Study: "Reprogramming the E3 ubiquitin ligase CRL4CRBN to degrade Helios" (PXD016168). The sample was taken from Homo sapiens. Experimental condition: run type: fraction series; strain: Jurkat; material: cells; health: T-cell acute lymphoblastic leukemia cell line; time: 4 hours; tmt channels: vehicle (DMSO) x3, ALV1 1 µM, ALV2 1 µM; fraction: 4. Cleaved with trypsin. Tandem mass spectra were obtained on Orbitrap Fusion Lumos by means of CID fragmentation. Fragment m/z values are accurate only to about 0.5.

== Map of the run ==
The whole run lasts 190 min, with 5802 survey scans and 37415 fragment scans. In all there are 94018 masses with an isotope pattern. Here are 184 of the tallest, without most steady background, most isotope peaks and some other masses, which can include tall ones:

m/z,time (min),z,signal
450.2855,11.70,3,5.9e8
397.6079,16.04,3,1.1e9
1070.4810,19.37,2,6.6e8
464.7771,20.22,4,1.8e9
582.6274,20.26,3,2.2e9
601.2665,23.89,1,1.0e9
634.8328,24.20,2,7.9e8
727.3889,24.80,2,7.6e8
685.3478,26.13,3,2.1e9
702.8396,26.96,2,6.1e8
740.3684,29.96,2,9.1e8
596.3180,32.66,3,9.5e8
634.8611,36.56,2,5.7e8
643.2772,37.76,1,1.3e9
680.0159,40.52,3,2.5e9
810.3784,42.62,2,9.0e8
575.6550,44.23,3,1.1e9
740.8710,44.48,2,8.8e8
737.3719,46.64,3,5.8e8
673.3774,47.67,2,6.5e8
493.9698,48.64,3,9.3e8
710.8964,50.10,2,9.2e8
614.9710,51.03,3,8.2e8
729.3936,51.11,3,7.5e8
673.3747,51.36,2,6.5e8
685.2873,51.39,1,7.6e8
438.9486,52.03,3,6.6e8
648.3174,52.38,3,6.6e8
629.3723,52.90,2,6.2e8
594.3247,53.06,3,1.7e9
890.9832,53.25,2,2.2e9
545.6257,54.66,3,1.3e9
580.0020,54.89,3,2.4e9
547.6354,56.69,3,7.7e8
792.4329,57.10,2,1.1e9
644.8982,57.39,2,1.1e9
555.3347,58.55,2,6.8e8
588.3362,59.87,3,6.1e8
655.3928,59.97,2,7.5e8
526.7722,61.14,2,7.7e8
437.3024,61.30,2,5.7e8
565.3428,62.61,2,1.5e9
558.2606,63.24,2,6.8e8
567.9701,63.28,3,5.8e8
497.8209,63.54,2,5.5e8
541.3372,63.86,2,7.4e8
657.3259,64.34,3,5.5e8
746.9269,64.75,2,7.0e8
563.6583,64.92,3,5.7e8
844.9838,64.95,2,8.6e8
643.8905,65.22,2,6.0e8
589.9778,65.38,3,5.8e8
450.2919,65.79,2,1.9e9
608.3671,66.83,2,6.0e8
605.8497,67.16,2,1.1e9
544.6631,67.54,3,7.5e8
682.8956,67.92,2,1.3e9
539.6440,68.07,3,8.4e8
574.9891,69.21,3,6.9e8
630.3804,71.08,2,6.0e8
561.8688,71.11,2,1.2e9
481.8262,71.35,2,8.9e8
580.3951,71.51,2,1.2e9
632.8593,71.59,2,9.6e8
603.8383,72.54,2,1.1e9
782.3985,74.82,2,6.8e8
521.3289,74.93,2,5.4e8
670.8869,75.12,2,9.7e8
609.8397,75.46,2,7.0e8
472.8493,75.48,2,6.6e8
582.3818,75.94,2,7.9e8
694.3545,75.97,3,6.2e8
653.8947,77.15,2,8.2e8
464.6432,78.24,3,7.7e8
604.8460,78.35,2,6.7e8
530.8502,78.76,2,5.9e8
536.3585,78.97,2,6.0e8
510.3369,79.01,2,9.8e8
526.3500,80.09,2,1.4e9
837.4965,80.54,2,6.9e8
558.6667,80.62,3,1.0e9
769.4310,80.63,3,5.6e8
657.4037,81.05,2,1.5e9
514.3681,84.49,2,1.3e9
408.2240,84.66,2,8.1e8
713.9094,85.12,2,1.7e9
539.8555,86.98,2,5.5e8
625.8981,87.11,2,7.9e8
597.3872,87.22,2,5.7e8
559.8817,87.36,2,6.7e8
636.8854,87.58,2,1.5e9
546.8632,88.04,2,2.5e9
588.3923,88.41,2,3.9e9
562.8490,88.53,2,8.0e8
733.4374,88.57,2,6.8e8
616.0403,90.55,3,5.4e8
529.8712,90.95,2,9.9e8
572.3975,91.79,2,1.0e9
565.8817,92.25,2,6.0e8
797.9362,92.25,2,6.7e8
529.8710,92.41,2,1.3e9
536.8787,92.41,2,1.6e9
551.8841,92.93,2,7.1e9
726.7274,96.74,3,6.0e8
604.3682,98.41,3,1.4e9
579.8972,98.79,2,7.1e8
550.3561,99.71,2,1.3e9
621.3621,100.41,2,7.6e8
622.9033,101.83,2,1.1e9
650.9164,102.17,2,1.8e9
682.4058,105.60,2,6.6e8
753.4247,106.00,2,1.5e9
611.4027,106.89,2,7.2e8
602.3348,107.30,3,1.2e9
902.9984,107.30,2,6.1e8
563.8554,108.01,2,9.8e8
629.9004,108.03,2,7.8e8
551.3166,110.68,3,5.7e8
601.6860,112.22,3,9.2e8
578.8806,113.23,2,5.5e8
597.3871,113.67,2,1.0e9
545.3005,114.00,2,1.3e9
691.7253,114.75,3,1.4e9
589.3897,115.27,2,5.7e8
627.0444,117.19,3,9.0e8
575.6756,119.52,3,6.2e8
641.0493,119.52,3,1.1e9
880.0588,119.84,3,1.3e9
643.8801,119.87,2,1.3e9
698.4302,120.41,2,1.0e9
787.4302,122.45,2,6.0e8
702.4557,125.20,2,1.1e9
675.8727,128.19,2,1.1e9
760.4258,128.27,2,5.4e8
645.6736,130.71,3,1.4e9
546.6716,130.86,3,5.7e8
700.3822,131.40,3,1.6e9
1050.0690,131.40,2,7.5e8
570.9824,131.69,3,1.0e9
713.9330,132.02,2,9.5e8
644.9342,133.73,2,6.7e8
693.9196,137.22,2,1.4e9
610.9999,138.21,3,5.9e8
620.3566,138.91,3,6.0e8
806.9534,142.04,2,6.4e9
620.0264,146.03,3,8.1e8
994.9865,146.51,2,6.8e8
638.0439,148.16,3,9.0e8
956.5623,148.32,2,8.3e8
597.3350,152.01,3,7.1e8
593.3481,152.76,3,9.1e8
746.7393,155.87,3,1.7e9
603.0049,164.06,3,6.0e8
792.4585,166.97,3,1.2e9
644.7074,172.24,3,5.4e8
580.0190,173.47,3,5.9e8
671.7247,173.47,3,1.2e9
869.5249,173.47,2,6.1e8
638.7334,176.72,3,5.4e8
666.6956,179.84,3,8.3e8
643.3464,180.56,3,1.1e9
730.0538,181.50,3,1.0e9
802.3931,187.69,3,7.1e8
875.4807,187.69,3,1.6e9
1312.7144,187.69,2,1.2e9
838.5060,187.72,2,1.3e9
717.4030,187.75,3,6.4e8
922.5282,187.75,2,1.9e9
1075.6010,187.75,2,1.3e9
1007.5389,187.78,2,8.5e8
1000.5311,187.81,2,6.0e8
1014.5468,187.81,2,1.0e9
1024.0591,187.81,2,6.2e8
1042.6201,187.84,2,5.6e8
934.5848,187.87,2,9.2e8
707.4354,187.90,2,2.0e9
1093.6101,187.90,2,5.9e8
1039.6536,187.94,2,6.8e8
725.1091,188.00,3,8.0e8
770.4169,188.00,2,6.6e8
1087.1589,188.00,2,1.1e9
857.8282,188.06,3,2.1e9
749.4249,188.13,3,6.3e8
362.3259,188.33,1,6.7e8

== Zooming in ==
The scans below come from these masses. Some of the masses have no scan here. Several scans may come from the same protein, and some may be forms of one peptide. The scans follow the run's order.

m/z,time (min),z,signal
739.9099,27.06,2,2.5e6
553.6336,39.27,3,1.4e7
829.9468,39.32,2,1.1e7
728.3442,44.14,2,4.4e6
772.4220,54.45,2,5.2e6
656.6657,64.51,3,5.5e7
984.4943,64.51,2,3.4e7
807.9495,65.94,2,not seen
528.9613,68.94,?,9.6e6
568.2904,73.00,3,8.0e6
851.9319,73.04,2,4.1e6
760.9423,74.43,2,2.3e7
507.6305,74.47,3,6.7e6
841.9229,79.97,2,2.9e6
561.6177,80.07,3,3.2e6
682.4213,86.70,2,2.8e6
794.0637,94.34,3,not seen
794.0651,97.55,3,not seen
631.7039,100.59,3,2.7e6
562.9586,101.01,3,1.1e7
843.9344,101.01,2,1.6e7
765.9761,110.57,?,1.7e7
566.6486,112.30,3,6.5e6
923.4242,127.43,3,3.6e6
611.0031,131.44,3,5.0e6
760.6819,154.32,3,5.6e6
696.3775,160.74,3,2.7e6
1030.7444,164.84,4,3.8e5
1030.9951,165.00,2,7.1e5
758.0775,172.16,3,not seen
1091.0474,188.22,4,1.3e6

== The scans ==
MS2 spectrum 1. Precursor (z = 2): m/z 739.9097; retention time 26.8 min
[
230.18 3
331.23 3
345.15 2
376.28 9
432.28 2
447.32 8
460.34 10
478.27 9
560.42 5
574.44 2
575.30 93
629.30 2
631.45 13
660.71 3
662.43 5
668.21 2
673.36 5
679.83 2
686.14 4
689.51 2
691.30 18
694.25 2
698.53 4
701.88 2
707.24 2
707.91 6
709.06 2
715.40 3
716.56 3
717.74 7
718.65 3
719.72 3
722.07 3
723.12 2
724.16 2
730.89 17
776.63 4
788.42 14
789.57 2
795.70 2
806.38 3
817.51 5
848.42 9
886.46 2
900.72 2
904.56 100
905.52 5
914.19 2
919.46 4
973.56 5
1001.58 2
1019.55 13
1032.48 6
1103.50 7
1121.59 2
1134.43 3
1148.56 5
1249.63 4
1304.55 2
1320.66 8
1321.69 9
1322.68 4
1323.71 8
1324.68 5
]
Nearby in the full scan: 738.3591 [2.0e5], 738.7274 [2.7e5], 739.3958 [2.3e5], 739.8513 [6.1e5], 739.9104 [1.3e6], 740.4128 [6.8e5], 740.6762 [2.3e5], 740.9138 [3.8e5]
Peaks accounted for:
* 331.23 = b1
* 376.28 = y1
* 432.28 = a2
* 447.32 = y2
* 460.34 = b2
* 560.42 = y3
* 575.30 = b3
* 631.45 = y4
* 662.43 = b4
* 691.30 = a5
* 730.89 = prec-H2O 2+
* 817.51 = y6
* 848.42 = b6
* 886.46 = y7-H2O
* 904.56 = y7
* 905.52 = y7 iso1
* 919.46 = b7
* 1001.58 = y8-H2O
* 1019.55 = y8
* 1032.48 = b8
* 1103.50 = b9
* 1148.56 = y9
Assignment: [TMT6plex]-TEN[Deamidated]SGEALAK[TMT6plex]
Confidence: almost certain
From: Thymocyte nuclear protein 1 (THYN1, Q9P016)

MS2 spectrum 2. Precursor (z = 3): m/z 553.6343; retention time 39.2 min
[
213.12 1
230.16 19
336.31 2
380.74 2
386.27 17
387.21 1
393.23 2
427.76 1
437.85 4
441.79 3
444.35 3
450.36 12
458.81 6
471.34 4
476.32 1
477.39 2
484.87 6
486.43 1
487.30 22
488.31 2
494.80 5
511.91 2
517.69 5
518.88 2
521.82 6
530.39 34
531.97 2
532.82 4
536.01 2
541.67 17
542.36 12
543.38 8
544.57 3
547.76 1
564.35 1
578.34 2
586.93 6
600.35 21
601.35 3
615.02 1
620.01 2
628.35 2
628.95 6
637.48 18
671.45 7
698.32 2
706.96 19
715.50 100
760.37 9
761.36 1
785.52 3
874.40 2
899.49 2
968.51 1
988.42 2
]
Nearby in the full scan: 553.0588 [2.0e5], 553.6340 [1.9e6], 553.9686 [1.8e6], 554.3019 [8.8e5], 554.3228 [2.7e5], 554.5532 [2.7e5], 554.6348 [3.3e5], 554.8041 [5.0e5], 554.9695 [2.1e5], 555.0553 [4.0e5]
Peaks accounted for:
* 230.16 = y2
* 380.74 = y6 2+
* 386.27 = y3
* 387.21 = y3 iso1
* 437.85 = y7 2+
* 444.35 = b2
* 450.36 = b6 2+
* 487.30 = y4
* 488.31 = y4 iso1
* 494.80 = y8 2+
* 530.39 = b7 2+
* 586.93 = b8 2+
* 600.35 = y5
* 601.35 = y5 iso1
* 637.48 = b9 2+
* 671.45 = b4
* 715.50 = b10 2+
* 760.37 = y6
* 761.36 = y6 iso1
* 785.52 = b5
* 874.40 = y7
Assignment: [TMT6plex]-TLVQNNC[Carbamidomethyl]LTRPN
Confidence: almost certain
From: SWI/SNF complex subunit SMARCC1 (SMARCC1, Q92922)

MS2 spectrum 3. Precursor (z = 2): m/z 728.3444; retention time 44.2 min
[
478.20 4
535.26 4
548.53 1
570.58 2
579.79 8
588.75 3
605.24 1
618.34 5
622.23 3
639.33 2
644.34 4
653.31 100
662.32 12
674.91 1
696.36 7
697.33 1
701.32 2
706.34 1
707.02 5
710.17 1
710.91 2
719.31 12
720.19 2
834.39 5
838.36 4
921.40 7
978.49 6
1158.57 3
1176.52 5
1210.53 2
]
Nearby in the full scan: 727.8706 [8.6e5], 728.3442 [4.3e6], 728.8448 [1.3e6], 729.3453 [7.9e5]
Peaks accounted for:
* 478.20 = y4
* 535.26 = y5
* 618.34 = b4
* 622.23 = y6
* 701.32 = b5-H2O
* 834.39 = b6
* 838.36 = y8
* 921.40 = b7
* 978.49 = b8
* 1158.57 = b10-H2O
* 1176.52 = b10
Assignment: [TMT6plex]-SDSVTDSGPTFN
Confidence: almost certain
From: DNA topoisomerase 2-alpha (TOP2A, P11388)

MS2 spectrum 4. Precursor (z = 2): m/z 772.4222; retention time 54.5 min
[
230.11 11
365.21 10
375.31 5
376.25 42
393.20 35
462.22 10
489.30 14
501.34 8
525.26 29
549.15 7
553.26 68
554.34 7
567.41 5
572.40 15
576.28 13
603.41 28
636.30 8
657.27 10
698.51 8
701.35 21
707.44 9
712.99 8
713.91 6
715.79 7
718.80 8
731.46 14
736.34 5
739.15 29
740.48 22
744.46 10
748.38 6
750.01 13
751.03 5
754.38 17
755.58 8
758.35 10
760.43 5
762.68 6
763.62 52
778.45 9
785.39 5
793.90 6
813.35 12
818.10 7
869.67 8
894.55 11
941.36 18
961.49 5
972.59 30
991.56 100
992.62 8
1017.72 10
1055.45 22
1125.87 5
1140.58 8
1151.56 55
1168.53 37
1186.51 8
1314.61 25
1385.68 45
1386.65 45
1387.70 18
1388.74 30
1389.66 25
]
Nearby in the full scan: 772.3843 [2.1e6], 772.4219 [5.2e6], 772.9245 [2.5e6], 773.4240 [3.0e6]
Peaks accounted for:
* 365.21 = a1
* 376.25 = y1
* 393.20 = b1
* 489.30 = y2
* 525.26 = a2
* 553.26 = b2
* 554.34 = b2 iso1
* 576.28 = y7 2+
* 603.41 = y3
* 731.46 = y4
* 763.62 = prec-H2O 2+
* 785.39 = a4
* 813.35 = b4
* 894.55 = y5
* 941.36 = b5
* 991.56 = y6
* 992.62 = y6 iso1
* 1055.45 = b6
* 1140.58 = a7
* 1151.56 = y7
* 1168.53 = b7
Assignment: [TMT6plex]-YC[Carbamidomethyl]PYQNIK[TMT6plex]
Confidence: almost certain
From: Prolyl endopeptidase-like (PREPL, Q4J6C6)

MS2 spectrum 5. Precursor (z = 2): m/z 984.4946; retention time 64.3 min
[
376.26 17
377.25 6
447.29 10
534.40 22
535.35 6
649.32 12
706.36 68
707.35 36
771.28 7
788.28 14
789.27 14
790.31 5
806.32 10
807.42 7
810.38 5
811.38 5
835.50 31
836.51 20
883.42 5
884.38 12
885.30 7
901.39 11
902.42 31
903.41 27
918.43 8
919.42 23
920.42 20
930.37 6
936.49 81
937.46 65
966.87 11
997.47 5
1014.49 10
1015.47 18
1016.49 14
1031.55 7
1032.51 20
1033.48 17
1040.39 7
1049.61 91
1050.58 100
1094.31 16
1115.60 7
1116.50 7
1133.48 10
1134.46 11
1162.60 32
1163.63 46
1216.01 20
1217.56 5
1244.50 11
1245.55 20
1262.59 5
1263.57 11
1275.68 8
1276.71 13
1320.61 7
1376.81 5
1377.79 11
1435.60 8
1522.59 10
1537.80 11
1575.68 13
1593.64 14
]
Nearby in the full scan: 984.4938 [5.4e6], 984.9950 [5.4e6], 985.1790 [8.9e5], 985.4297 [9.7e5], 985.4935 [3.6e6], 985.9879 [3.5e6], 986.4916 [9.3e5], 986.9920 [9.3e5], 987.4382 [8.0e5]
Peaks accounted for:
* 376.26 = y1
* 377.25 = y1 iso1
* 447.29 = y2
* 534.40 = y3
* 535.35 = y3 iso1
* 649.32 = y4
* 706.36 = y5
* 707.35 = y5 iso1
* 788.28 = b7-H2O
* 806.32 = b7
* 835.50 = y6
* 836.51 = y6 iso1
* 901.39 = b8-H2O
* 902.42 = b8-NH3
* 919.42 = b8
* 936.49 = y7
* 1014.49 = b9-H2O
* 1015.47 = b9-NH3
* 1016.49 = b9-NH3 iso1
* 1031.55 = y8-H2O
* 1032.51 = b9
* 1049.61 = y8
* 1115.60 = b10-H2O
* 1116.50 = b10-NH3
* 1133.48 = b10
* 1162.60 = y9
* 1244.50 = b11-H2O
* 1245.55 = b11-NH3
* 1262.59 = b11
* 1275.68 = y10
* 1376.81 = y11
* 1575.68 = b15-NH3
Assignment: NSTEC[Carbamidomethyl]TLILTEGDSAK[TMT6plex]
Confidence: almost certain
From: DNA topoisomerase 2-alpha (TOP2A, P11388)

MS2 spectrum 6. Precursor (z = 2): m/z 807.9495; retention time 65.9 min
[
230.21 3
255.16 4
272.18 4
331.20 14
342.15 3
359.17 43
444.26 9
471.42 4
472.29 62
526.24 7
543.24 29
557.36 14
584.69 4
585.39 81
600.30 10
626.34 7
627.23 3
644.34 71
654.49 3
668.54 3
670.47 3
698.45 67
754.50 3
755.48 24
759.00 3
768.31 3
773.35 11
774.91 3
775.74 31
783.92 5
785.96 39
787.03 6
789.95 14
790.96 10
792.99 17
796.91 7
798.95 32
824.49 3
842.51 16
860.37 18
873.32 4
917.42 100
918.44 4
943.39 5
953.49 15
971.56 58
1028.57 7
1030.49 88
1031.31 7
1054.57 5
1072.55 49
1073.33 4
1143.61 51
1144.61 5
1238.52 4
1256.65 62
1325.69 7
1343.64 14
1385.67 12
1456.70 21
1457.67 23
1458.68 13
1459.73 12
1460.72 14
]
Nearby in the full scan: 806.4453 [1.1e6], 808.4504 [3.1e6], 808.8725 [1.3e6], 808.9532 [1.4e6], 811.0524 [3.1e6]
Peaks accounted for:
* 255.16 = y2-NH3
* 272.18 = y2
* 331.20 = a1
* 342.15 = y3-NH3
* 359.17 = y3 or b1
* 444.26 = a2
* 472.29 = b2
* 526.24 = y5-NH3
* 543.24 = y5
* 557.36 = a3
* 585.39 = b3
* 626.34 = y6-H2O
* 644.34 = y6
* 670.47 = a4
* 698.45 = b4
* 755.48 = b5
* 773.35 = y7
* 798.95 = prec-H2O 2+
* 824.49 = b6-H2O
* 842.51 = b6
* 860.37 = y8
* 917.42 = y9
* 918.44 = y9 iso1
* 953.49 = b7-H2O
* 971.56 = b7
* 1030.49 = y10
* 1031.31 = y10 iso1
* 1054.57 = b8-H2O
* 1072.55 = b8
* 1143.61 = y11
* 1144.61 = y11 iso1
* 1256.65 = y12
* 1325.69 = b11-H2O
* 1343.64 = b11
Assignment: [TMT6plex]-ELILGSETPSSPR
Confidence: almost certain
From: Adrenocortical dysplasia protein homolog (ACD, Q96AP0)

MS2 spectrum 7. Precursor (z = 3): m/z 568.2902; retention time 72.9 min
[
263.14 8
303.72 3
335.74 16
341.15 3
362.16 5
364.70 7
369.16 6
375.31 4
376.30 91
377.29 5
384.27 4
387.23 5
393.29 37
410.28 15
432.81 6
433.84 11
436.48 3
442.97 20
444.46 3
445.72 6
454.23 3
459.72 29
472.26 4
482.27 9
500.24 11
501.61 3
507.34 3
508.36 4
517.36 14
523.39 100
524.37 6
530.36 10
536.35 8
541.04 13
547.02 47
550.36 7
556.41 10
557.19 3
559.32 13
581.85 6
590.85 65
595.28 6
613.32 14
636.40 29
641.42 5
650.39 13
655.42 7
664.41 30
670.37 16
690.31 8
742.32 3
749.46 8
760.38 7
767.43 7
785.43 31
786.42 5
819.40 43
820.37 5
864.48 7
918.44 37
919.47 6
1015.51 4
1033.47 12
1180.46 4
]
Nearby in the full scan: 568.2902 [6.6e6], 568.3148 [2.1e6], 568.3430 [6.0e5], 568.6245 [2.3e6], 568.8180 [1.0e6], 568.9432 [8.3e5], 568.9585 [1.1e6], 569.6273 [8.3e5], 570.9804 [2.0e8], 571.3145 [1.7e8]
Peaks accounted for:
* 335.74 = y3 2+
* 376.30 = y1
* 377.29 = y1 iso1
* 393.29 = y4 2+
* 410.28 = b5 2+
* 433.84 = y5-H2O 2+
* 442.97 = y5 2+
* 459.72 = b6 2+
* 507.34 = y6 2+
* 508.36 = b7-H2O 2+
* 517.36 = b7 2+
* 523.39 = y2
* 524.37 = y2 iso1
* 530.36 = b3
* 581.85 = b8-H2O 2+
* 590.85 = b8 2+
* 655.42 = b9-H2O 2+
* 664.41 = b9 2+
* 670.37 = y3
* 690.31 = b4
* 767.43 = y4-H2O
* 785.43 = y4
* 786.42 = y4 iso1
* 819.40 = b5
* 820.37 = b5 iso1
* 918.44 = b6
* 919.47 = b6 iso1
* 1015.51 = b7-H2O
* 1033.47 = b7
* 1180.46 = b8
Assignment: [TMT6plex]-NVSC[Carbamidomethyl]EVDM[Oxidation]FK[TMT6plex]
Confidence: almost certain
From: Polyribonucleotide nucleotidyltransferase 1, mitochondrial (PNPT1, Q8TCS8)

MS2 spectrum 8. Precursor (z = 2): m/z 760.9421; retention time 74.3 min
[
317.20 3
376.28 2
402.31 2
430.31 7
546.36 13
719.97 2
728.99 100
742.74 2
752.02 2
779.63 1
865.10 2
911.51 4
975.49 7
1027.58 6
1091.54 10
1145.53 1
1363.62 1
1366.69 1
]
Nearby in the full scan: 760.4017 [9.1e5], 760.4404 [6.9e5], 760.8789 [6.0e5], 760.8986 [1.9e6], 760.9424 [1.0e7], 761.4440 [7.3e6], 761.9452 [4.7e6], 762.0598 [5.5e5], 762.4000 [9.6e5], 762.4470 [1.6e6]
Peaks accounted for:
* 317.20 = b1
* 376.28 = y1
* 402.31 = a2
* 430.31 = b2
* 546.36 = y3
* 752.02 = prec-H2O 2+
* 975.49 = b7
* 1091.54 = y8
* 1145.53 = b9
Assignment: [TMT6plex]-SIPSM[Oxidation]VDGLK[TMT6plex]
Confidence: highly likely
From: DNA topoisomerase 2-alpha (TOP2A, P11388)

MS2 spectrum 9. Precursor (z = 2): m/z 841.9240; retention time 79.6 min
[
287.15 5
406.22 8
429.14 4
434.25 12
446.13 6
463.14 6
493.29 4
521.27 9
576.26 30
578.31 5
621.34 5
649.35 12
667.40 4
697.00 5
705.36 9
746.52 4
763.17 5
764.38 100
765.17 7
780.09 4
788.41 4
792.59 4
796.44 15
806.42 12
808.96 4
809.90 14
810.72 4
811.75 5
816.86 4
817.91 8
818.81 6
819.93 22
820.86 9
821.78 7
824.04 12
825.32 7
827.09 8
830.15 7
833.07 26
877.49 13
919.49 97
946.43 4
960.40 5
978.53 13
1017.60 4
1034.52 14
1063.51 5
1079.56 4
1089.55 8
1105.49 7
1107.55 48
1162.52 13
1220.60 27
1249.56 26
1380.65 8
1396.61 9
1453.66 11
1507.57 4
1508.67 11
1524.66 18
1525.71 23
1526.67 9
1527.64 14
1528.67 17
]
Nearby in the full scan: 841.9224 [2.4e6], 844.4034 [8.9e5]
Peaks accounted for:
* 287.15 = b1
* 406.22 = a2
* 434.25 = b2
* 446.13 = y3-NH3
* 463.14 = y3
* 493.29 = a3
* 521.27 = b3
* 576.26 = y4
* 578.31 = b4
* 621.34 = a5
* 649.35 = b5
* 705.36 = y5
* 764.38 = b6
* 788.41 = y6-H2O
* 806.42 = y6
* 833.07 = prec-H2O 2+
* 877.49 = b7
* 919.49 = y7
* 960.40 = b8-H2O
* 978.53 = b8
* 1017.60 = y8-NH3
* 1034.52 = y8
* 1079.56 = a9
* 1089.55 = b9-H2O
* 1105.49 = y9
* 1107.55 = b9
* 1162.52 = y10
* 1220.60 = b10
* 1249.56 = y11
* 1380.65 = b11
* 1396.61 = y12
* 1508.67 = b12
Assignment: [TMT6plex]-GFSGADLTEIC[Carbamidomethyl]QR
Confidence: almost certain
From: Transitional endoplasmic reticulum ATPase (VCP, P55072)

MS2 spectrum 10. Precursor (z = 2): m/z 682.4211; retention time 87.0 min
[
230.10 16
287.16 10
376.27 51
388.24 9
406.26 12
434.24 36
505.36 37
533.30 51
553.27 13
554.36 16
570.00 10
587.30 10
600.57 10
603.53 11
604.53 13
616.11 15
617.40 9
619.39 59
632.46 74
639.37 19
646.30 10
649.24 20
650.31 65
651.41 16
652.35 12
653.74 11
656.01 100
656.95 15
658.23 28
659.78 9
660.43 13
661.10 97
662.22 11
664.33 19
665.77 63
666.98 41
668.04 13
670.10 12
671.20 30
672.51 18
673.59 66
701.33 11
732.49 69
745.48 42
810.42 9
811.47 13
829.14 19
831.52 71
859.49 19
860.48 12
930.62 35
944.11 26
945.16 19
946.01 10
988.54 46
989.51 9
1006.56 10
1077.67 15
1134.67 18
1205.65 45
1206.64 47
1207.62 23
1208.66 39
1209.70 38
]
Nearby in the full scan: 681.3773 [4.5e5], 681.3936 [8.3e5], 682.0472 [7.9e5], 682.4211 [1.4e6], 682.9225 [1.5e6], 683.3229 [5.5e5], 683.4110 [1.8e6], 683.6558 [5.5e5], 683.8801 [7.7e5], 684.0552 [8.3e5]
Peaks accounted for:
* 287.16 = b1
* 376.27 = y1
* 406.26 = a2
* 434.24 = b2
* 505.36 = y2 or a3
* 533.30 = b3
* 619.39 = y3
* 632.46 = b4
* 673.59 = prec-H2O 2+
* 732.49 = y4
* 745.48 = b5
* 831.52 = y5
* 859.49 = b6
* 860.48 = b6 iso1
* 930.62 = y6
* 988.54 = b7
* 989.51 = b7 iso1
* 1077.67 = y7
Assignment: [TMT6plex]-GFVVINQ[Deamidated]K[TMT6plex]
Confidence: almost certain
From: T-complex protein 1 subunit zeta (CCT6A, P40227) (or a close relative)

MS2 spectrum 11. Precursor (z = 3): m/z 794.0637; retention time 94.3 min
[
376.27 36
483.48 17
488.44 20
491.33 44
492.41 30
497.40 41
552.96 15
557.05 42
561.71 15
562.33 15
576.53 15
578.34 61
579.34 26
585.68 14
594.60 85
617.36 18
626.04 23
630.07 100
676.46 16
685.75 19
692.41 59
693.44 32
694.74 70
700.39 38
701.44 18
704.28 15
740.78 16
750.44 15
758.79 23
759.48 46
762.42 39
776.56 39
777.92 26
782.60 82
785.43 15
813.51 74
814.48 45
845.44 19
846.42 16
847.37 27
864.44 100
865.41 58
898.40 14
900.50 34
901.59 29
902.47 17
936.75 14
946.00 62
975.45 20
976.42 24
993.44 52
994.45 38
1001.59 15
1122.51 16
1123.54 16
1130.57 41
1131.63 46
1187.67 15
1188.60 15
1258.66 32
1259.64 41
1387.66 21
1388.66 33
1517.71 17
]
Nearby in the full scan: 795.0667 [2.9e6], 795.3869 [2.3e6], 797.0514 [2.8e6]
Peaks accounted for:
* 376.27 = y1
* 491.33 = y2
* 497.40 = y7 2+
* 561.71 = y8 2+
* 578.34 = y3
* 579.34 = y3 iso1
* 594.60 = b9 2+
* 626.04 = y10 2+
* 630.07 = b10 2+
* 694.74 = b11 2+
* 700.39 = b4
* 701.44 = b4 iso1
* 740.78 = y12 2+
* 750.44 = y5
* 758.79 = b12 2+
* 813.51 = b5
* 814.48 = b5 iso1
* 847.37 = y6-NH3
* 864.44 = y6
* 865.41 = y6 iso1
* 900.50 = b6
* 975.45 = y7-H2O
* 976.42 = y7-NH3
* 993.44 = y7
* 994.45 = y7 iso1
* 1001.59 = b7
* 1122.51 = y8
* 1130.57 = b8
* 1187.67 = b9
* 1258.66 = b10
* 1387.66 = b11
Assignment: [TMT6plex]-LEEVLSTEGAEENGN[Deamidated]SDK[TMT6plex]
Confidence: highly likely
Other contenders: [TMT6plex]-LEEVLSTEGAEEN[Deamidated]GNSDK[TMT6plex] (less likely)
The doubt is over which residue is modified.
From: Protein phosphatase 1G (PPM1G, O15355)

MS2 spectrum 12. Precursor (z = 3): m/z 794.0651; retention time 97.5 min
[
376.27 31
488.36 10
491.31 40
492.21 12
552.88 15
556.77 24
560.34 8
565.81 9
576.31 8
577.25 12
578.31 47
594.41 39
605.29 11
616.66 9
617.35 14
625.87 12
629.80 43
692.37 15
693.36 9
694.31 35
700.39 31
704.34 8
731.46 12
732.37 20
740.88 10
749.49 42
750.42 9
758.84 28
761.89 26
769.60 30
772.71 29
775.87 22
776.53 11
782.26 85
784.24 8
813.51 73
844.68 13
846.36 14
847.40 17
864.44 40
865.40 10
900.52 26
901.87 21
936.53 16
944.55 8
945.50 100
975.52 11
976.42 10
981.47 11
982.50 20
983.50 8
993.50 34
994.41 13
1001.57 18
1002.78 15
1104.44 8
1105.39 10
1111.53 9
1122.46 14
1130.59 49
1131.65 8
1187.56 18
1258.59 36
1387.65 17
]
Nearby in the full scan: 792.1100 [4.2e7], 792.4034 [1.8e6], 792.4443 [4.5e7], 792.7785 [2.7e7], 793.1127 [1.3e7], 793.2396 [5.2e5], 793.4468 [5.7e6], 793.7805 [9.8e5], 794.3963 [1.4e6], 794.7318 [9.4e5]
Same precursor as scan 11, but 3 min later. A modification may sit on another residue here, which would move the fragments between the two sites. Recurring here: that scan's y1, y2, y3, y6, y7, y8, y10 2+ and y12 2+.
Peaks accounted for:
* 376.27 = y1
* 491.31 = y2
* 492.21 = y2 iso1
* 560.34 = y3-H2O
* 578.31 = y3
* 594.41 = b9 2+
* 625.87 = y10 2+
* 629.80 = b10 2+
* 692.37 = y4
* 693.36 = y4 iso1
* 694.31 = b11 2+
* 700.39 = b4
* 740.88 = y12 2+
* 749.49 = y5
* 750.42 = y5 iso1
* 758.84 = b12 2+
* 784.24 = y13 2+
* 813.51 = b5
* 847.40 = y6-NH3
* 864.44 = y6
* 865.40 = y6 iso1
* 900.52 = b6
* 901.87 = b15 2+
* 936.53 = b16-H2O 2+
* 945.50 = b16 2+
* 993.50 = y7
* 994.41 = y7 iso1
* 1001.57 = b7
* 1122.46 = y8
* 1130.59 = b8
* 1131.65 = b8 iso1
* 1187.56 = b9
* 1258.59 = b10
* 1387.65 = b11
Assignment: [TMT6plex]-LEEVLSTEGAEEN[Deamidated]GNSDK[TMT6plex]
Confidence: highly likely
From: Protein phosphatase 1G (PPM1G, O15355)

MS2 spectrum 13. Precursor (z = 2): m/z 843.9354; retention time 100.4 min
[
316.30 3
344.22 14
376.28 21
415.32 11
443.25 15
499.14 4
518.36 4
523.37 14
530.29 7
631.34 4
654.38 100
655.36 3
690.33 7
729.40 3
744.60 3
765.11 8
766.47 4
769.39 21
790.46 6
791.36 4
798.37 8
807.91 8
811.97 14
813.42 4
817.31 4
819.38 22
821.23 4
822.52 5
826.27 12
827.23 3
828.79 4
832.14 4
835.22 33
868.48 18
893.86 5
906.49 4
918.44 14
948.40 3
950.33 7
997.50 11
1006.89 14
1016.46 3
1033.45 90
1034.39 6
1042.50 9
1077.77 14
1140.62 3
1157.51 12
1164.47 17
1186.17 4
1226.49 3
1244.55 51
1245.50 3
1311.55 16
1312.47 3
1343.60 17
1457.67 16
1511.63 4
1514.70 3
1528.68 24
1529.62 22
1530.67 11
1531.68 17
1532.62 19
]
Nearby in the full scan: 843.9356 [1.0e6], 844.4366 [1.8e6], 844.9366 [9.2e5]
Relative to scan 7, the neutral mass is about 15.99 Da lighter. The peaks in common include that scan's b3, b4, b5, b6, b7, y1 and y2. Moved by the same mass: that scan's b8 to 1164.47, y3 to 654.38, y4 to 769.39.
Peaks accounted for:
* 316.30 = a1
* 344.22 = b1
* 376.28 = y1
* 415.32 = a2
* 443.25 = b2
* 523.37 = y2
* 530.29 = b3
* 654.38 = y3
* 655.36 = y3 iso1
* 690.33 = b4
* 769.39 = y4
* 819.38 = b5
* 835.22 = prec-H2O 2+
* 868.48 = y5
* 918.44 = b6
* 997.50 = y6
* 1016.46 = b7-NH3
* 1033.45 = b7
* 1034.39 = b7 iso1
* 1140.62 = y7-NH3
* 1157.51 = y7
* 1164.47 = b8
* 1226.49 = y8-H2O
* 1244.55 = y8
* 1245.50 = y8 iso1
* 1311.55 = b9
* 1312.47 = b9 iso1
* 1343.60 = y9
Assignment: [TMT6plex]-NVSC[Carbamidomethyl]EVDMFK[TMT6plex]
Confidence: almost certain
From: Polyribonucleotide nucleotidyltransferase 1, mitochondrial (PNPT1, Q8TCS8)

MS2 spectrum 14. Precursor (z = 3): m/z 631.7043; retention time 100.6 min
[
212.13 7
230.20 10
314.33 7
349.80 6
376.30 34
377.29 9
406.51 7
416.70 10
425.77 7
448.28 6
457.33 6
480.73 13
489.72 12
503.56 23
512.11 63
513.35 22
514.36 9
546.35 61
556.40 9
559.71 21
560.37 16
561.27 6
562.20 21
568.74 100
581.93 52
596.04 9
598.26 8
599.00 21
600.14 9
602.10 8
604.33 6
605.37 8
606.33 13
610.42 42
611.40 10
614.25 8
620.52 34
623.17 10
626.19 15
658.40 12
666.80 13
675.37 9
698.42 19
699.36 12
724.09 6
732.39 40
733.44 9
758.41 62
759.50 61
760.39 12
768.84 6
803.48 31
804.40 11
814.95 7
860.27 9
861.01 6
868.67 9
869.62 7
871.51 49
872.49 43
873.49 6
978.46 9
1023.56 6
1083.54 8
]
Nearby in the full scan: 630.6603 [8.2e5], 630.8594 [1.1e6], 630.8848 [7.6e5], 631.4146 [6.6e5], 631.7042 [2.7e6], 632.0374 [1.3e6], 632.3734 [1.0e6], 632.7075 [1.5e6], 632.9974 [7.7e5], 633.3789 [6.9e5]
Peaks accounted for:
* 314.33 = y3 2+
* 349.80 = y4 2+
* 376.30 = y1
* 377.29 = y1 iso1
* 457.33 = b2
* 512.11 = y7 2+
* 513.35 = y2
* 514.36 = y2 iso1
* 556.40 = b3
* 568.74 = y8 2+
* 598.26 = b9 2+
* 698.42 = y4
* 758.41 = b5
* 871.51 = b6
Assignment: [TMT6plex]-NLVSDIPNLANHK[TMT6plex]
Confidence: almost certain
From: Rho guanine nucleotide exchange factor TIAM1 (TIAM1, Q13009)

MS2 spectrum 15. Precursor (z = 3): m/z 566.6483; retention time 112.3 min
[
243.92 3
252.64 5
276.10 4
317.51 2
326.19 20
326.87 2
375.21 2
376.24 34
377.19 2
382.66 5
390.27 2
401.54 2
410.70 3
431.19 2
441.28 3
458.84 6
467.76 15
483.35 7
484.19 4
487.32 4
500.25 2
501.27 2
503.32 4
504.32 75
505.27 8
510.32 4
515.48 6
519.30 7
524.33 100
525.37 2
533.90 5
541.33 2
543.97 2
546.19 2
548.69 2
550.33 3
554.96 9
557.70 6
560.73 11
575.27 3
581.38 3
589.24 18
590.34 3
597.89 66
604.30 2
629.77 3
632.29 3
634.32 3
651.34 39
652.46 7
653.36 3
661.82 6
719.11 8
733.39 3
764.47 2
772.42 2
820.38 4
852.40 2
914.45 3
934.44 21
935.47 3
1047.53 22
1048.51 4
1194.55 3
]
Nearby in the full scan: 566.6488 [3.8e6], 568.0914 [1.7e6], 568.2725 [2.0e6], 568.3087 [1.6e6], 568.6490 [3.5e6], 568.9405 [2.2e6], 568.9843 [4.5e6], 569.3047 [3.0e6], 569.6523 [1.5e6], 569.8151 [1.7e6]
Peaks accounted for:
* 326.19 = y3 2+
* 376.24 = y1
* 377.19 = y1 iso1
* 390.27 = b1
* 410.70 = b5 2+
* 467.76 = b6 2+
* 487.32 = y2-NH3
* 503.32 = b2
* 504.32 = y2
* 505.27 = y2 iso1
* 524.33 = b7 2+
* 560.73 = prec-H2O 3+
* 597.89 = b8 2+
* 604.30 = b3
* 634.32 = y3-NH3
* 651.34 = y3
* 652.46 = y3 iso1
* 661.82 = b9 2+
* 764.47 = y4
* 820.38 = b5
* 934.44 = b6
* 935.47 = b6 iso1
* 1047.53 = b7
* 1048.51 = b7 iso1
* 1194.55 = b8
Assignment: [TMT6plex]-C[Carbamidomethyl]LTDTNLFQK[TMT6plex]
Confidence: almost certain
From: Centrosomal protein CEP57L1 (CEP57L1, Q8IYX8)

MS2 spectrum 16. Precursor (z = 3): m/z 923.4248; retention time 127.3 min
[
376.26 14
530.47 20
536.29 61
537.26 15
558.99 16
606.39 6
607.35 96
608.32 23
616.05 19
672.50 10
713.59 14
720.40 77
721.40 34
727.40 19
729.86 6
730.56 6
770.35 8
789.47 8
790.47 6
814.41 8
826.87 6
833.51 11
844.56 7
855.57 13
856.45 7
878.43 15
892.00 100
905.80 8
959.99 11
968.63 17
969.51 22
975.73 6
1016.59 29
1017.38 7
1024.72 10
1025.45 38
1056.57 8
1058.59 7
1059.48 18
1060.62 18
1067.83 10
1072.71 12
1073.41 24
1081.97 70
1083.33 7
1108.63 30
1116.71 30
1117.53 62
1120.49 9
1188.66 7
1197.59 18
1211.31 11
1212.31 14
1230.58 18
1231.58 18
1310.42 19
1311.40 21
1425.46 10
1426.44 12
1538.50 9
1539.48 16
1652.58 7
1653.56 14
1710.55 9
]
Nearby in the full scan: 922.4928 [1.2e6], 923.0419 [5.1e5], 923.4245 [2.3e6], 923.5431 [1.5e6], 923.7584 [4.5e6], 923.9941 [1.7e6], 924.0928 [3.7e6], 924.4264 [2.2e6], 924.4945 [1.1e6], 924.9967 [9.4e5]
Peaks accounted for:
* 376.26 = y1
* 530.47 = y7 2+
* 536.29 = y2
* 537.26 = y2 iso1
* 558.99 = y8 2+
* 606.39 = b10 2+
* 607.35 = y3
* 608.32 = y3 iso1
* 616.05 = y9 2+
* 672.50 = y10 2+
* 713.59 = b12 2+
* 720.40 = y4
* 721.40 = y4 iso1
* 729.86 = y11 2+
* 826.87 = b14 2+
* 833.51 = y5
* 855.57 = b15 2+
* 968.63 = b17 2+
* 1024.72 = b18 2+
* 1059.48 = y7
* 1072.71 = b19-H2O 2+
* 1116.71 = y8
* 1211.31 = b10
* 1230.58 = y9
* 1231.58 = y9 iso1
* 1310.42 = b11
* 1425.46 = b12
* 1538.50 = b13
* 1652.58 = b14
Assignment: DSHEDGDYYEVDINGPEILAC[Carbamidomethyl]K[TMT6plex]
Confidence: almost certain
From: Protein bicaudal D homolog 2 (BICD2, Q8TD16)

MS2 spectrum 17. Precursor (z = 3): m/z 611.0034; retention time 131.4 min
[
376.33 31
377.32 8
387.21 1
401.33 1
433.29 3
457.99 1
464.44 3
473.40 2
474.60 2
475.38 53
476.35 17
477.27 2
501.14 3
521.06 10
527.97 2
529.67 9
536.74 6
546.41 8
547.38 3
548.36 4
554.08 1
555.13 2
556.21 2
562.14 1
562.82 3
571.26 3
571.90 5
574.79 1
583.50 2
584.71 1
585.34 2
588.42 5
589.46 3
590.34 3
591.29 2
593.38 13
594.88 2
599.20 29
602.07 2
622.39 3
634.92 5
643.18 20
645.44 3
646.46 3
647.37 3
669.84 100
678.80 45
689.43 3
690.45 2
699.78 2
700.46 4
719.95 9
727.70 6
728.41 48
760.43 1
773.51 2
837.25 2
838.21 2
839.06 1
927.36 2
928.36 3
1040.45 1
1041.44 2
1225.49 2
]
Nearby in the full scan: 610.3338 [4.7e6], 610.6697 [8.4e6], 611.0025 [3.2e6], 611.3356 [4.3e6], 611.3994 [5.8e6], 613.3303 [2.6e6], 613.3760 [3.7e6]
Peaks accounted for:
* 376.33 = y1
* 377.32 = y1 iso1
* 475.38 = y2
* 476.35 = y2 iso1
* 521.06 = b6 2+
* 588.42 = y3
* 669.84 = y9 2+
* 678.80 = b9 2+
* 689.43 = y4
* 927.36 = b5
Assignment: [TMT6plex]-VYC[Carbamidomethyl]C[Carbamidomethyl]DLTTLVK[TMT6plex] via the M+1 peak
Confidence: almost certain
From: Beta-chimaerin (CHN2, P52757)

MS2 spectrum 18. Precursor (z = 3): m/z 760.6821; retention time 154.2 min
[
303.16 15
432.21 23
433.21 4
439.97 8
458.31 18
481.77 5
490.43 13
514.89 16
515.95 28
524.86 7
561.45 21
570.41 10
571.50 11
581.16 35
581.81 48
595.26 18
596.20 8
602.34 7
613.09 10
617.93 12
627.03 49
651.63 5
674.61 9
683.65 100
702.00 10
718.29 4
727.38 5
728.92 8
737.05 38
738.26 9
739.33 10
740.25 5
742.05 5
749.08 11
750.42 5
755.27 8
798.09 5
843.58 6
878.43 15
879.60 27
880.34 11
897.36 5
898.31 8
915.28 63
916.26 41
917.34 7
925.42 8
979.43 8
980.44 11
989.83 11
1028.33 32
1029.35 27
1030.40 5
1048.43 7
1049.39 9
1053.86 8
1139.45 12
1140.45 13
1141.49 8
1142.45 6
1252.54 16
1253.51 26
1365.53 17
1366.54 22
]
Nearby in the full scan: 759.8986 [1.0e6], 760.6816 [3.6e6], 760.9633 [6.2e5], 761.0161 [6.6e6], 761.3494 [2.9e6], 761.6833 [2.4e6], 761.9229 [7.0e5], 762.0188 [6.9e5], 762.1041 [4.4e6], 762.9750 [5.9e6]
Peaks accounted for:
* 303.16 = y2
* 432.21 = y3
* 433.21 = y3 iso1
* 458.31 = b2 or y6 2+
* 490.43 = b7 2+
* 514.89 = y7 2+
* 561.45 = b8-H2O 2+
* 570.41 = b8 2+
* 571.50 = y8 2+
* 595.26 = y4
* 596.20 = y4 iso1
* 602.34 = b4
* 617.93 = b9-H2O 2+
* 627.03 = b9 2+
* 683.65 = b10 2+
* 702.00 = y10 2+
* 755.27 = y5
* 843.58 = b12 2+
* 878.43 = b6
* 897.36 = y6-H2O
* 898.31 = y6-NH3
* 915.28 = y6
* 916.26 = y6 iso1
* 979.43 = b7
* 980.44 = b14-H2O 2+
* 989.83 = b14 2+
* 1028.33 = y7
* 1139.45 = b8
* 1252.54 = b9
* 1365.53 = b10
Assignment: [TMT6plex]-DISGFETC[Carbamidomethyl]IIC[Carbamidomethyl]C[Carbamidomethyl]YEQR
Confidence: almost certain
From: Protein N-lysine methyltransferase METTL21D (VCPKMT, Q9H867)

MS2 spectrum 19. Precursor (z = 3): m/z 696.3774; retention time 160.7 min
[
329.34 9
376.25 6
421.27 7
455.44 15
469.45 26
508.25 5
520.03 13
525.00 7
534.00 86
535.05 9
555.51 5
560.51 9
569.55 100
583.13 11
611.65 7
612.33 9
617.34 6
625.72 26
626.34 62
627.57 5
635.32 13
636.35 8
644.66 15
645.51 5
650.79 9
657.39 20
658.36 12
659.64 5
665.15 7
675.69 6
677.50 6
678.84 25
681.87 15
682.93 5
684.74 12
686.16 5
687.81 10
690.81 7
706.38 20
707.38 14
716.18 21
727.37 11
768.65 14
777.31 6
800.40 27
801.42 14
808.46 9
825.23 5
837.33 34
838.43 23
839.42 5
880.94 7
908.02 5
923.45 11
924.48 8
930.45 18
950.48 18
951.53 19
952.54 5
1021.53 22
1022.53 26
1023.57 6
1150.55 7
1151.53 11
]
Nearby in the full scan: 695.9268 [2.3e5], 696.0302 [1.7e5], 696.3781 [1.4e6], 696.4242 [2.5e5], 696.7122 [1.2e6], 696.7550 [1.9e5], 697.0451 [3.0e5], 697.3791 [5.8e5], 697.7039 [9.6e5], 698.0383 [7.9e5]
Peaks accounted for:
* 421.27 = y3
* 469.45 = b7 2+
* 534.00 = b8 2+
* 569.55 = b9 2+
* 625.72 = b10 2+
* 635.32 = y5
* 644.66 = y11 2+
* 657.39 = a5
* 706.38 = y6
* 727.37 = b12 2+
* 777.31 = b13 2+
* 800.40 = b6
* 801.42 = b6 iso1
* 837.33 = y7
* 838.43 = y7 iso1
* 950.48 = y8
* 1021.53 = y9
* 1150.55 = y10
Assignment: [TMT6plex]-GTPLSDHEALMATLFVR
Confidence: almost certain
From: Sphingomyelin phosphodiesterase 2 (SMPD2, O60906)

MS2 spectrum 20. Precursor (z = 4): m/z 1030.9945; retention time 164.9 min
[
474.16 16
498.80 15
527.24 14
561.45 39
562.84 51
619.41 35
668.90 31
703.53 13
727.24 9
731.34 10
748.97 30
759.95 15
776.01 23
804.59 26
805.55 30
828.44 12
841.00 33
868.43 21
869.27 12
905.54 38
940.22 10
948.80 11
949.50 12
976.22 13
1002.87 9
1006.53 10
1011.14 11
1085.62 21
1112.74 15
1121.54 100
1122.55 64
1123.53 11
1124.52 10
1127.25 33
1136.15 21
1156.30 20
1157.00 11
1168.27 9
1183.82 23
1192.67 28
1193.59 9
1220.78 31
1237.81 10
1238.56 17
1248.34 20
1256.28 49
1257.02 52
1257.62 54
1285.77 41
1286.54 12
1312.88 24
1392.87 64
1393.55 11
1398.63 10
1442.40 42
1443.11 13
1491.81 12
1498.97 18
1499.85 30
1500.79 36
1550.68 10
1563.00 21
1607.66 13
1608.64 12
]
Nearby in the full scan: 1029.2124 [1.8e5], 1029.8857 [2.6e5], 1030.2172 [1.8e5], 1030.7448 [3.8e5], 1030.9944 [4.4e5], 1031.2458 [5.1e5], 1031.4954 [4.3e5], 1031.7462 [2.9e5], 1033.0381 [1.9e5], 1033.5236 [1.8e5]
Peaks accounted for:
* 474.16 = b2
* 498.80 = b6 2+
* 527.24 = b7 2+
* 561.45 = y10 2+
* 562.84 = b8 2+
* 619.41 = b9 2+
* 668.90 = b10 2+
* 727.24 = y6
* 731.34 = b4
* 748.97 = b11 2+
* 776.01 = y14 2+
* 804.59 = y15 2+
* 805.55 = b12 2+
* 828.44 = y7
* 841.00 = b13 2+
* 868.43 = b5
* 869.27 = b5 iso1
* 905.54 = b14 2+
* 976.22 = y18 2+
* 1006.53 = y9-H2O
* 1085.62 = b17 2+
* 1112.74 = y20 2+
* 1121.54 = y10
* 1122.55 = y10 iso1
* 1127.25 = b18-H2O 2+
* 1136.15 = b18 2+
* 1156.30 = y21 2+
* 1192.67 = y11
* 1193.59 = y11 iso1
* 1220.78 = y22 2+
* 1256.28 = y23 2+
* 1257.02 = b20 2+
* 1285.77 = b21 2+
* 1312.88 = y24 2+
* 1392.87 = y25 2+
* 1442.40 = y26 2+
* 1498.97 = y27 2+
* 1550.68 = y14
* 1563.00 = y29 2+
* 1607.66 = y15
* 1608.64 = y15 iso1
Assignment: [TMT6plex]-EDQEHQGALVC[Carbamidomethyl]LAESC[Carbamidomethyl]LTLEGPC[Carbamidomethyl]TAPPVTHWAASR via the M+1 peak
Confidence: almost certain
From: Adrenocortical dysplasia protein homolog (ACD, Q96AP0)

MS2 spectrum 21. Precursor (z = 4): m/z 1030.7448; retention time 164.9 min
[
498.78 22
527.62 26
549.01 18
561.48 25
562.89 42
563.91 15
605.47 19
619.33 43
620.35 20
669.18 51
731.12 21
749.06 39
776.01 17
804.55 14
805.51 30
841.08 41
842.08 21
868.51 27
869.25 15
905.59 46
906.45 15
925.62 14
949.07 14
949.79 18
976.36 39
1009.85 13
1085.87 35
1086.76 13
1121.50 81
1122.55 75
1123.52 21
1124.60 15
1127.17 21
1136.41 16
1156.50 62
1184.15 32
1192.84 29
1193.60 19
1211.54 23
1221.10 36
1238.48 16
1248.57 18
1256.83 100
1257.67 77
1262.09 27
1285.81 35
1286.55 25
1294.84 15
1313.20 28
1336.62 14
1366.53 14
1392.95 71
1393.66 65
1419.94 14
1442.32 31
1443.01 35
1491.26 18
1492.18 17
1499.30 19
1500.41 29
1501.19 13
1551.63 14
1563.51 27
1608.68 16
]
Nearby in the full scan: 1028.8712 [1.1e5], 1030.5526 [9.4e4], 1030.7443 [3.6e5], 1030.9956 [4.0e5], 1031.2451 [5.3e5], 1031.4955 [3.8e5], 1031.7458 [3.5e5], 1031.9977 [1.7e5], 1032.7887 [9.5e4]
Peaks accounted for:
* 498.78 = b6 2+
* 527.62 = b7 2+
* 561.48 = y10 2+
* 562.89 = b8 2+
* 619.33 = b9 2+
* 669.18 = b10 2+
* 749.06 = b11 2+
* 776.01 = y14 2+
* 804.55 = y15 2+
* 805.51 = b12 2+
* 841.08 = b13 2+
* 868.51 = b5
* 869.25 = y16 2+
* 905.59 = b14 2+
* 925.62 = y17 2+
* 949.07 = b15 2+
* 976.36 = y18 2+
* 1085.87 = b17 2+
* 1121.50 = y10
* 1127.17 = b18-H2O 2+
* 1136.41 = b18 2+
* 1156.50 = y21 2+
* 1192.84 = y11 or b19 2+
* 1285.81 = b21 2+
* 1336.62 = b10
* 1392.95 = y25 2+
* 1442.32 = y26 2+
* 1491.26 = b25-H2O 2+
* 1500.41 = b25 2+
Assignment: [TMT6plex]-EDQEHQGALVC[Carbamidomethyl]LAESC[Carbamidomethyl]LTLEGPC[Carbamidomethyl]TAPPVTHWAASR
Confidence: almost certain
From: Adrenocortical dysplasia protein homolog (ACD, Q96AP0)

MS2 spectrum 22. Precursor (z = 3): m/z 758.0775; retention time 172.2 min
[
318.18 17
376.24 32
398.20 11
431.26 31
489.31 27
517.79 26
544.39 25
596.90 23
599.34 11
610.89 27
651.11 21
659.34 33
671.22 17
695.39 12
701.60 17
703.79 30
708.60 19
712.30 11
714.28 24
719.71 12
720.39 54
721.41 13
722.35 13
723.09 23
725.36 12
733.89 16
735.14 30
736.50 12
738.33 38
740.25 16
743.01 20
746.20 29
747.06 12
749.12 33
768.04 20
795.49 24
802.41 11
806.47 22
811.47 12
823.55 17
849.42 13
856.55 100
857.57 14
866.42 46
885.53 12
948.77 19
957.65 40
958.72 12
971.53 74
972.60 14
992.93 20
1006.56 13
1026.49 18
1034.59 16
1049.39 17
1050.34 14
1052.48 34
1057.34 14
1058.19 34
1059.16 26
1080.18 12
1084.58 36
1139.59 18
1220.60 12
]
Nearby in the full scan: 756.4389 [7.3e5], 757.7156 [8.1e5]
Peaks accounted for:
* 517.79 = b7 2+ or y8-H2O 2+
* 610.89 = b8 2+ or y9-H2O 2+
* 703.79 = b9 2+
* 725.36 = y11 2+
* 738.33 = y6
* 768.04 = b10 2+
* 806.47 = b5-NH3
* 811.47 = b11 2+
* 823.55 = b5
* 849.42 = y7-NH3
* 866.42 = y7
* 957.65 = b13 2+
* 992.93 = b14 2+
* 1034.59 = b7
* 1049.39 = b15 2+
* 1052.48 = y8
* 1220.60 = b8
Assignment: [TMT6plex]-LRPNIPNWWQSYEALR
Confidence: almost certain
From: Activin receptor type-1B (ACVR1B, P36896)

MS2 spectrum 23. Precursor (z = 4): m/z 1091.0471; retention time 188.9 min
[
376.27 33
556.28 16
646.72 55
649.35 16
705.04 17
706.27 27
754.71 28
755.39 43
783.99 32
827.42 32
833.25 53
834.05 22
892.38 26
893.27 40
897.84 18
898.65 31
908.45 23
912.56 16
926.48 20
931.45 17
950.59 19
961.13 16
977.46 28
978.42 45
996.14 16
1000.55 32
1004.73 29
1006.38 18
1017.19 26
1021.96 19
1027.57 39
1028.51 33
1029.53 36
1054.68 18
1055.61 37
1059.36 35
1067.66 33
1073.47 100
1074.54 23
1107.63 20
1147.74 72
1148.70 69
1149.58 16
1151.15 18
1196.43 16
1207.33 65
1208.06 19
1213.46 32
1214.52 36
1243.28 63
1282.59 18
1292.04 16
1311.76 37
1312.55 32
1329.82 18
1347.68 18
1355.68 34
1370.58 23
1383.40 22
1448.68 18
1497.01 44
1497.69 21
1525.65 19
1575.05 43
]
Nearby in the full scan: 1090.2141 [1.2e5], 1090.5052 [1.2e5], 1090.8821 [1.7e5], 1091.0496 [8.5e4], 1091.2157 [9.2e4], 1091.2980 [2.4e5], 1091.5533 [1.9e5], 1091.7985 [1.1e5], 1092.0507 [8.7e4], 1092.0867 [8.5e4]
Peaks accounted for:
* 376.27 = y1
* 556.28 = b8 2+
* 649.35 = b10 2+
* 706.27 = b11 2+
* 755.39 = b12 2+
* 783.99 = b13 2+
* 833.25 = b14 2+
* 912.56 = y5
* 1004.73 = b17 2+
* 1006.38 = b7-H2O
* 1027.57 = y6
* 1196.43 = b21 2+ or y7-NH3
* 1213.46 = y7
* 1311.76 = b23 2+
* 1497.01 = b27 2+
* 1525.65 = b28 2+
* 1575.05 = b29 2+
Assignment: [TMT6plex]-IQAEHSESGQ[Deamidated]LVGVDLNTGEPMVAAEVGVWDNYC[Carbamidomethyl]VK[TMT6plex]
Confidence: about even
Other contenders: [TMT6plex]-IQ[Deamidated]AEHSESGQLVGVDLNTGEPMVAAEVGVWDNYC[Carbamidomethyl]VK[TMT6plex] (less likely); [TMT6plex]-IQAEHSESGQLVGVDLNTGEPMVAAEVGVWDNYC[Carbamidomethyl]VK[TMT6plex] via the M+1 peak (less likely)
From: T-complex protein 1 subunit zeta (CCT6A, P40227), if the peptide is right

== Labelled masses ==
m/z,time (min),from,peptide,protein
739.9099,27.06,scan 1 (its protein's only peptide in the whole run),[TMT6plex]-TEN[Deamidated]SGEALAK[TMT6plex],THYN1 (rests on one peptide)
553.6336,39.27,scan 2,[TMT6plex]-TLVQNNC[Carbamidomethyl]LTRPN,SMARCC1
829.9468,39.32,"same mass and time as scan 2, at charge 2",[TMT6plex]-TLVQNNC[Carbamidomethyl]LTRPN,SMARCC1
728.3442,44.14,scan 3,[TMT6plex]-SDSVTDSGPTFN,TOP2A
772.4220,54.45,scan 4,[TMT6plex]-YC[Carbamidomethyl]PYQNIK[TMT6plex],PREPL
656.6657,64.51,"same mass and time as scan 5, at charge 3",NSTEC[Carbamidomethyl]TLILTEGDSAK[TMT6plex],TOP2A
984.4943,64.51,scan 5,NSTEC[Carbamidomethyl]TLILTEGDSAK[TMT6plex],TOP2A
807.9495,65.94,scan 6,[TMT6plex]-ELILGSETPSSPR,ACD
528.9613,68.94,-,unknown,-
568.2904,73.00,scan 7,[TMT6plex]-NVSC[Carbamidomethyl]EVDM[Oxidation]FK[TMT6plex],PNPT1
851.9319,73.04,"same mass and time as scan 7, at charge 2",[TMT6plex]-NVSC[Carbamidomethyl]EVDM[Oxidation]FK[TMT6plex],PNPT1
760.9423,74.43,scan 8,[TMT6plex]-SIPSM[Oxidation]VDGLK[TMT6plex],TOP2A
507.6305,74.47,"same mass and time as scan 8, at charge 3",[TMT6plex]-SIPSM[Oxidation]VDGLK[TMT6plex],TOP2A
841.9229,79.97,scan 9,[TMT6plex]-GFSGADLTEIC[Carbamidomethyl]QR,VCP
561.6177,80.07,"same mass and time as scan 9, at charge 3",[TMT6plex]-GFSGADLTEIC[Carbamidomethyl]QR,VCP
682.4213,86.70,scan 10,[TMT6plex]-GFVVINQ[Deamidated]K[TMT6plex],CCT6A (or a close relative)
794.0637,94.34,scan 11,[TMT6plex]-LEEVLSTEGAEENGN[Deamidated]SDK[TMT6plex] (site uncertain),PPM1G
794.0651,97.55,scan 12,[TMT6plex]-LEEVLSTEGAEEN[Deamidated]GNSDK[TMT6plex],PPM1G
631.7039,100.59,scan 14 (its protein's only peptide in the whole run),[TMT6plex]-NLVSDIPNLANHK[TMT6plex],TIAM1 (rests on one peptide)
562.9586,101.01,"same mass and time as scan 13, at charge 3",[TMT6plex]-NVSC[Carbamidomethyl]EVDMFK[TMT6plex],PNPT1
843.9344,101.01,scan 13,[TMT6plex]-NVSC[Carbamidomethyl]EVDMFK[TMT6plex],PNPT1
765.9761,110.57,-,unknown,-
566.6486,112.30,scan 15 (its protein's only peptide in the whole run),[TMT6plex]-C[Carbamidomethyl]LTDTNLFQK[TMT6plex],CEP57L1 (rests on one peptide)
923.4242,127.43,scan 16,DSHEDGDYYEVDINGPEILAC[Carbamidomethyl]K[TMT6plex],BICD2
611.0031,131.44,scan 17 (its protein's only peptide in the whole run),[TMT6plex]-VYC[Carbamidomethyl]C[Carbamidomethyl]DLTTLVK[TMT6plex] via the M+1 peak,CHN2 (rests on one peptide)
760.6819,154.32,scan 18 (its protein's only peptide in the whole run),[TMT6plex]-DISGFETC[Carbamidomethyl]IIC[Carbamidomethyl]C[Carbamidomethyl]YEQR,VCPKMT (rests on one peptide)
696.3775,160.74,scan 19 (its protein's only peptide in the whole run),[TMT6plex]-GTPLSDHEALMATLFVR,SMPD2 (rests on one peptide)
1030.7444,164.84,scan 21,[TMT6plex]-EDQEHQGALVC[Carbamidomethyl]LAESC[Carbamidomethyl]LTLEGPC[Carbamidomethyl]TAPPVTHWAASR,ACD
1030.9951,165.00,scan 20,[TMT6plex]-EDQEHQGALVC[Carbamidomethyl]LAESC[Carbamidomethyl]LTLEGPC[Carbamidomethyl]TAPPVTHWAASR via the M+1 peak,ACD
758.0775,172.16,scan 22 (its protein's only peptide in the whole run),[TMT6plex]-LRPNIPNWWQSYEALR,ACVR1B (rests on one peptide)
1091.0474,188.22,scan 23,[TMT6plex]-IQAEHSESGQ[Deamidated]LVGVDLNTGEPMVAAEVGVWDNYC[Carbamidomethyl]VK[TMT6plex] (uncertain),"CCT6A, if the peptide is right"

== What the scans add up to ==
- Scans 3, 5 and 8: 3 peptides of DNA topoisomerase 2-alpha (TOP2A, P11388). These scans cover residues 451-466, 714-723 and 1115-1126 of its 1531 residues.
- Scans 6, 20 and 21: 2 peptides of Adrenocortical dysplasia protein homolog (ACD, Q96AP0). These scans cover residues 15-27 and 177-211 of its 458 residues.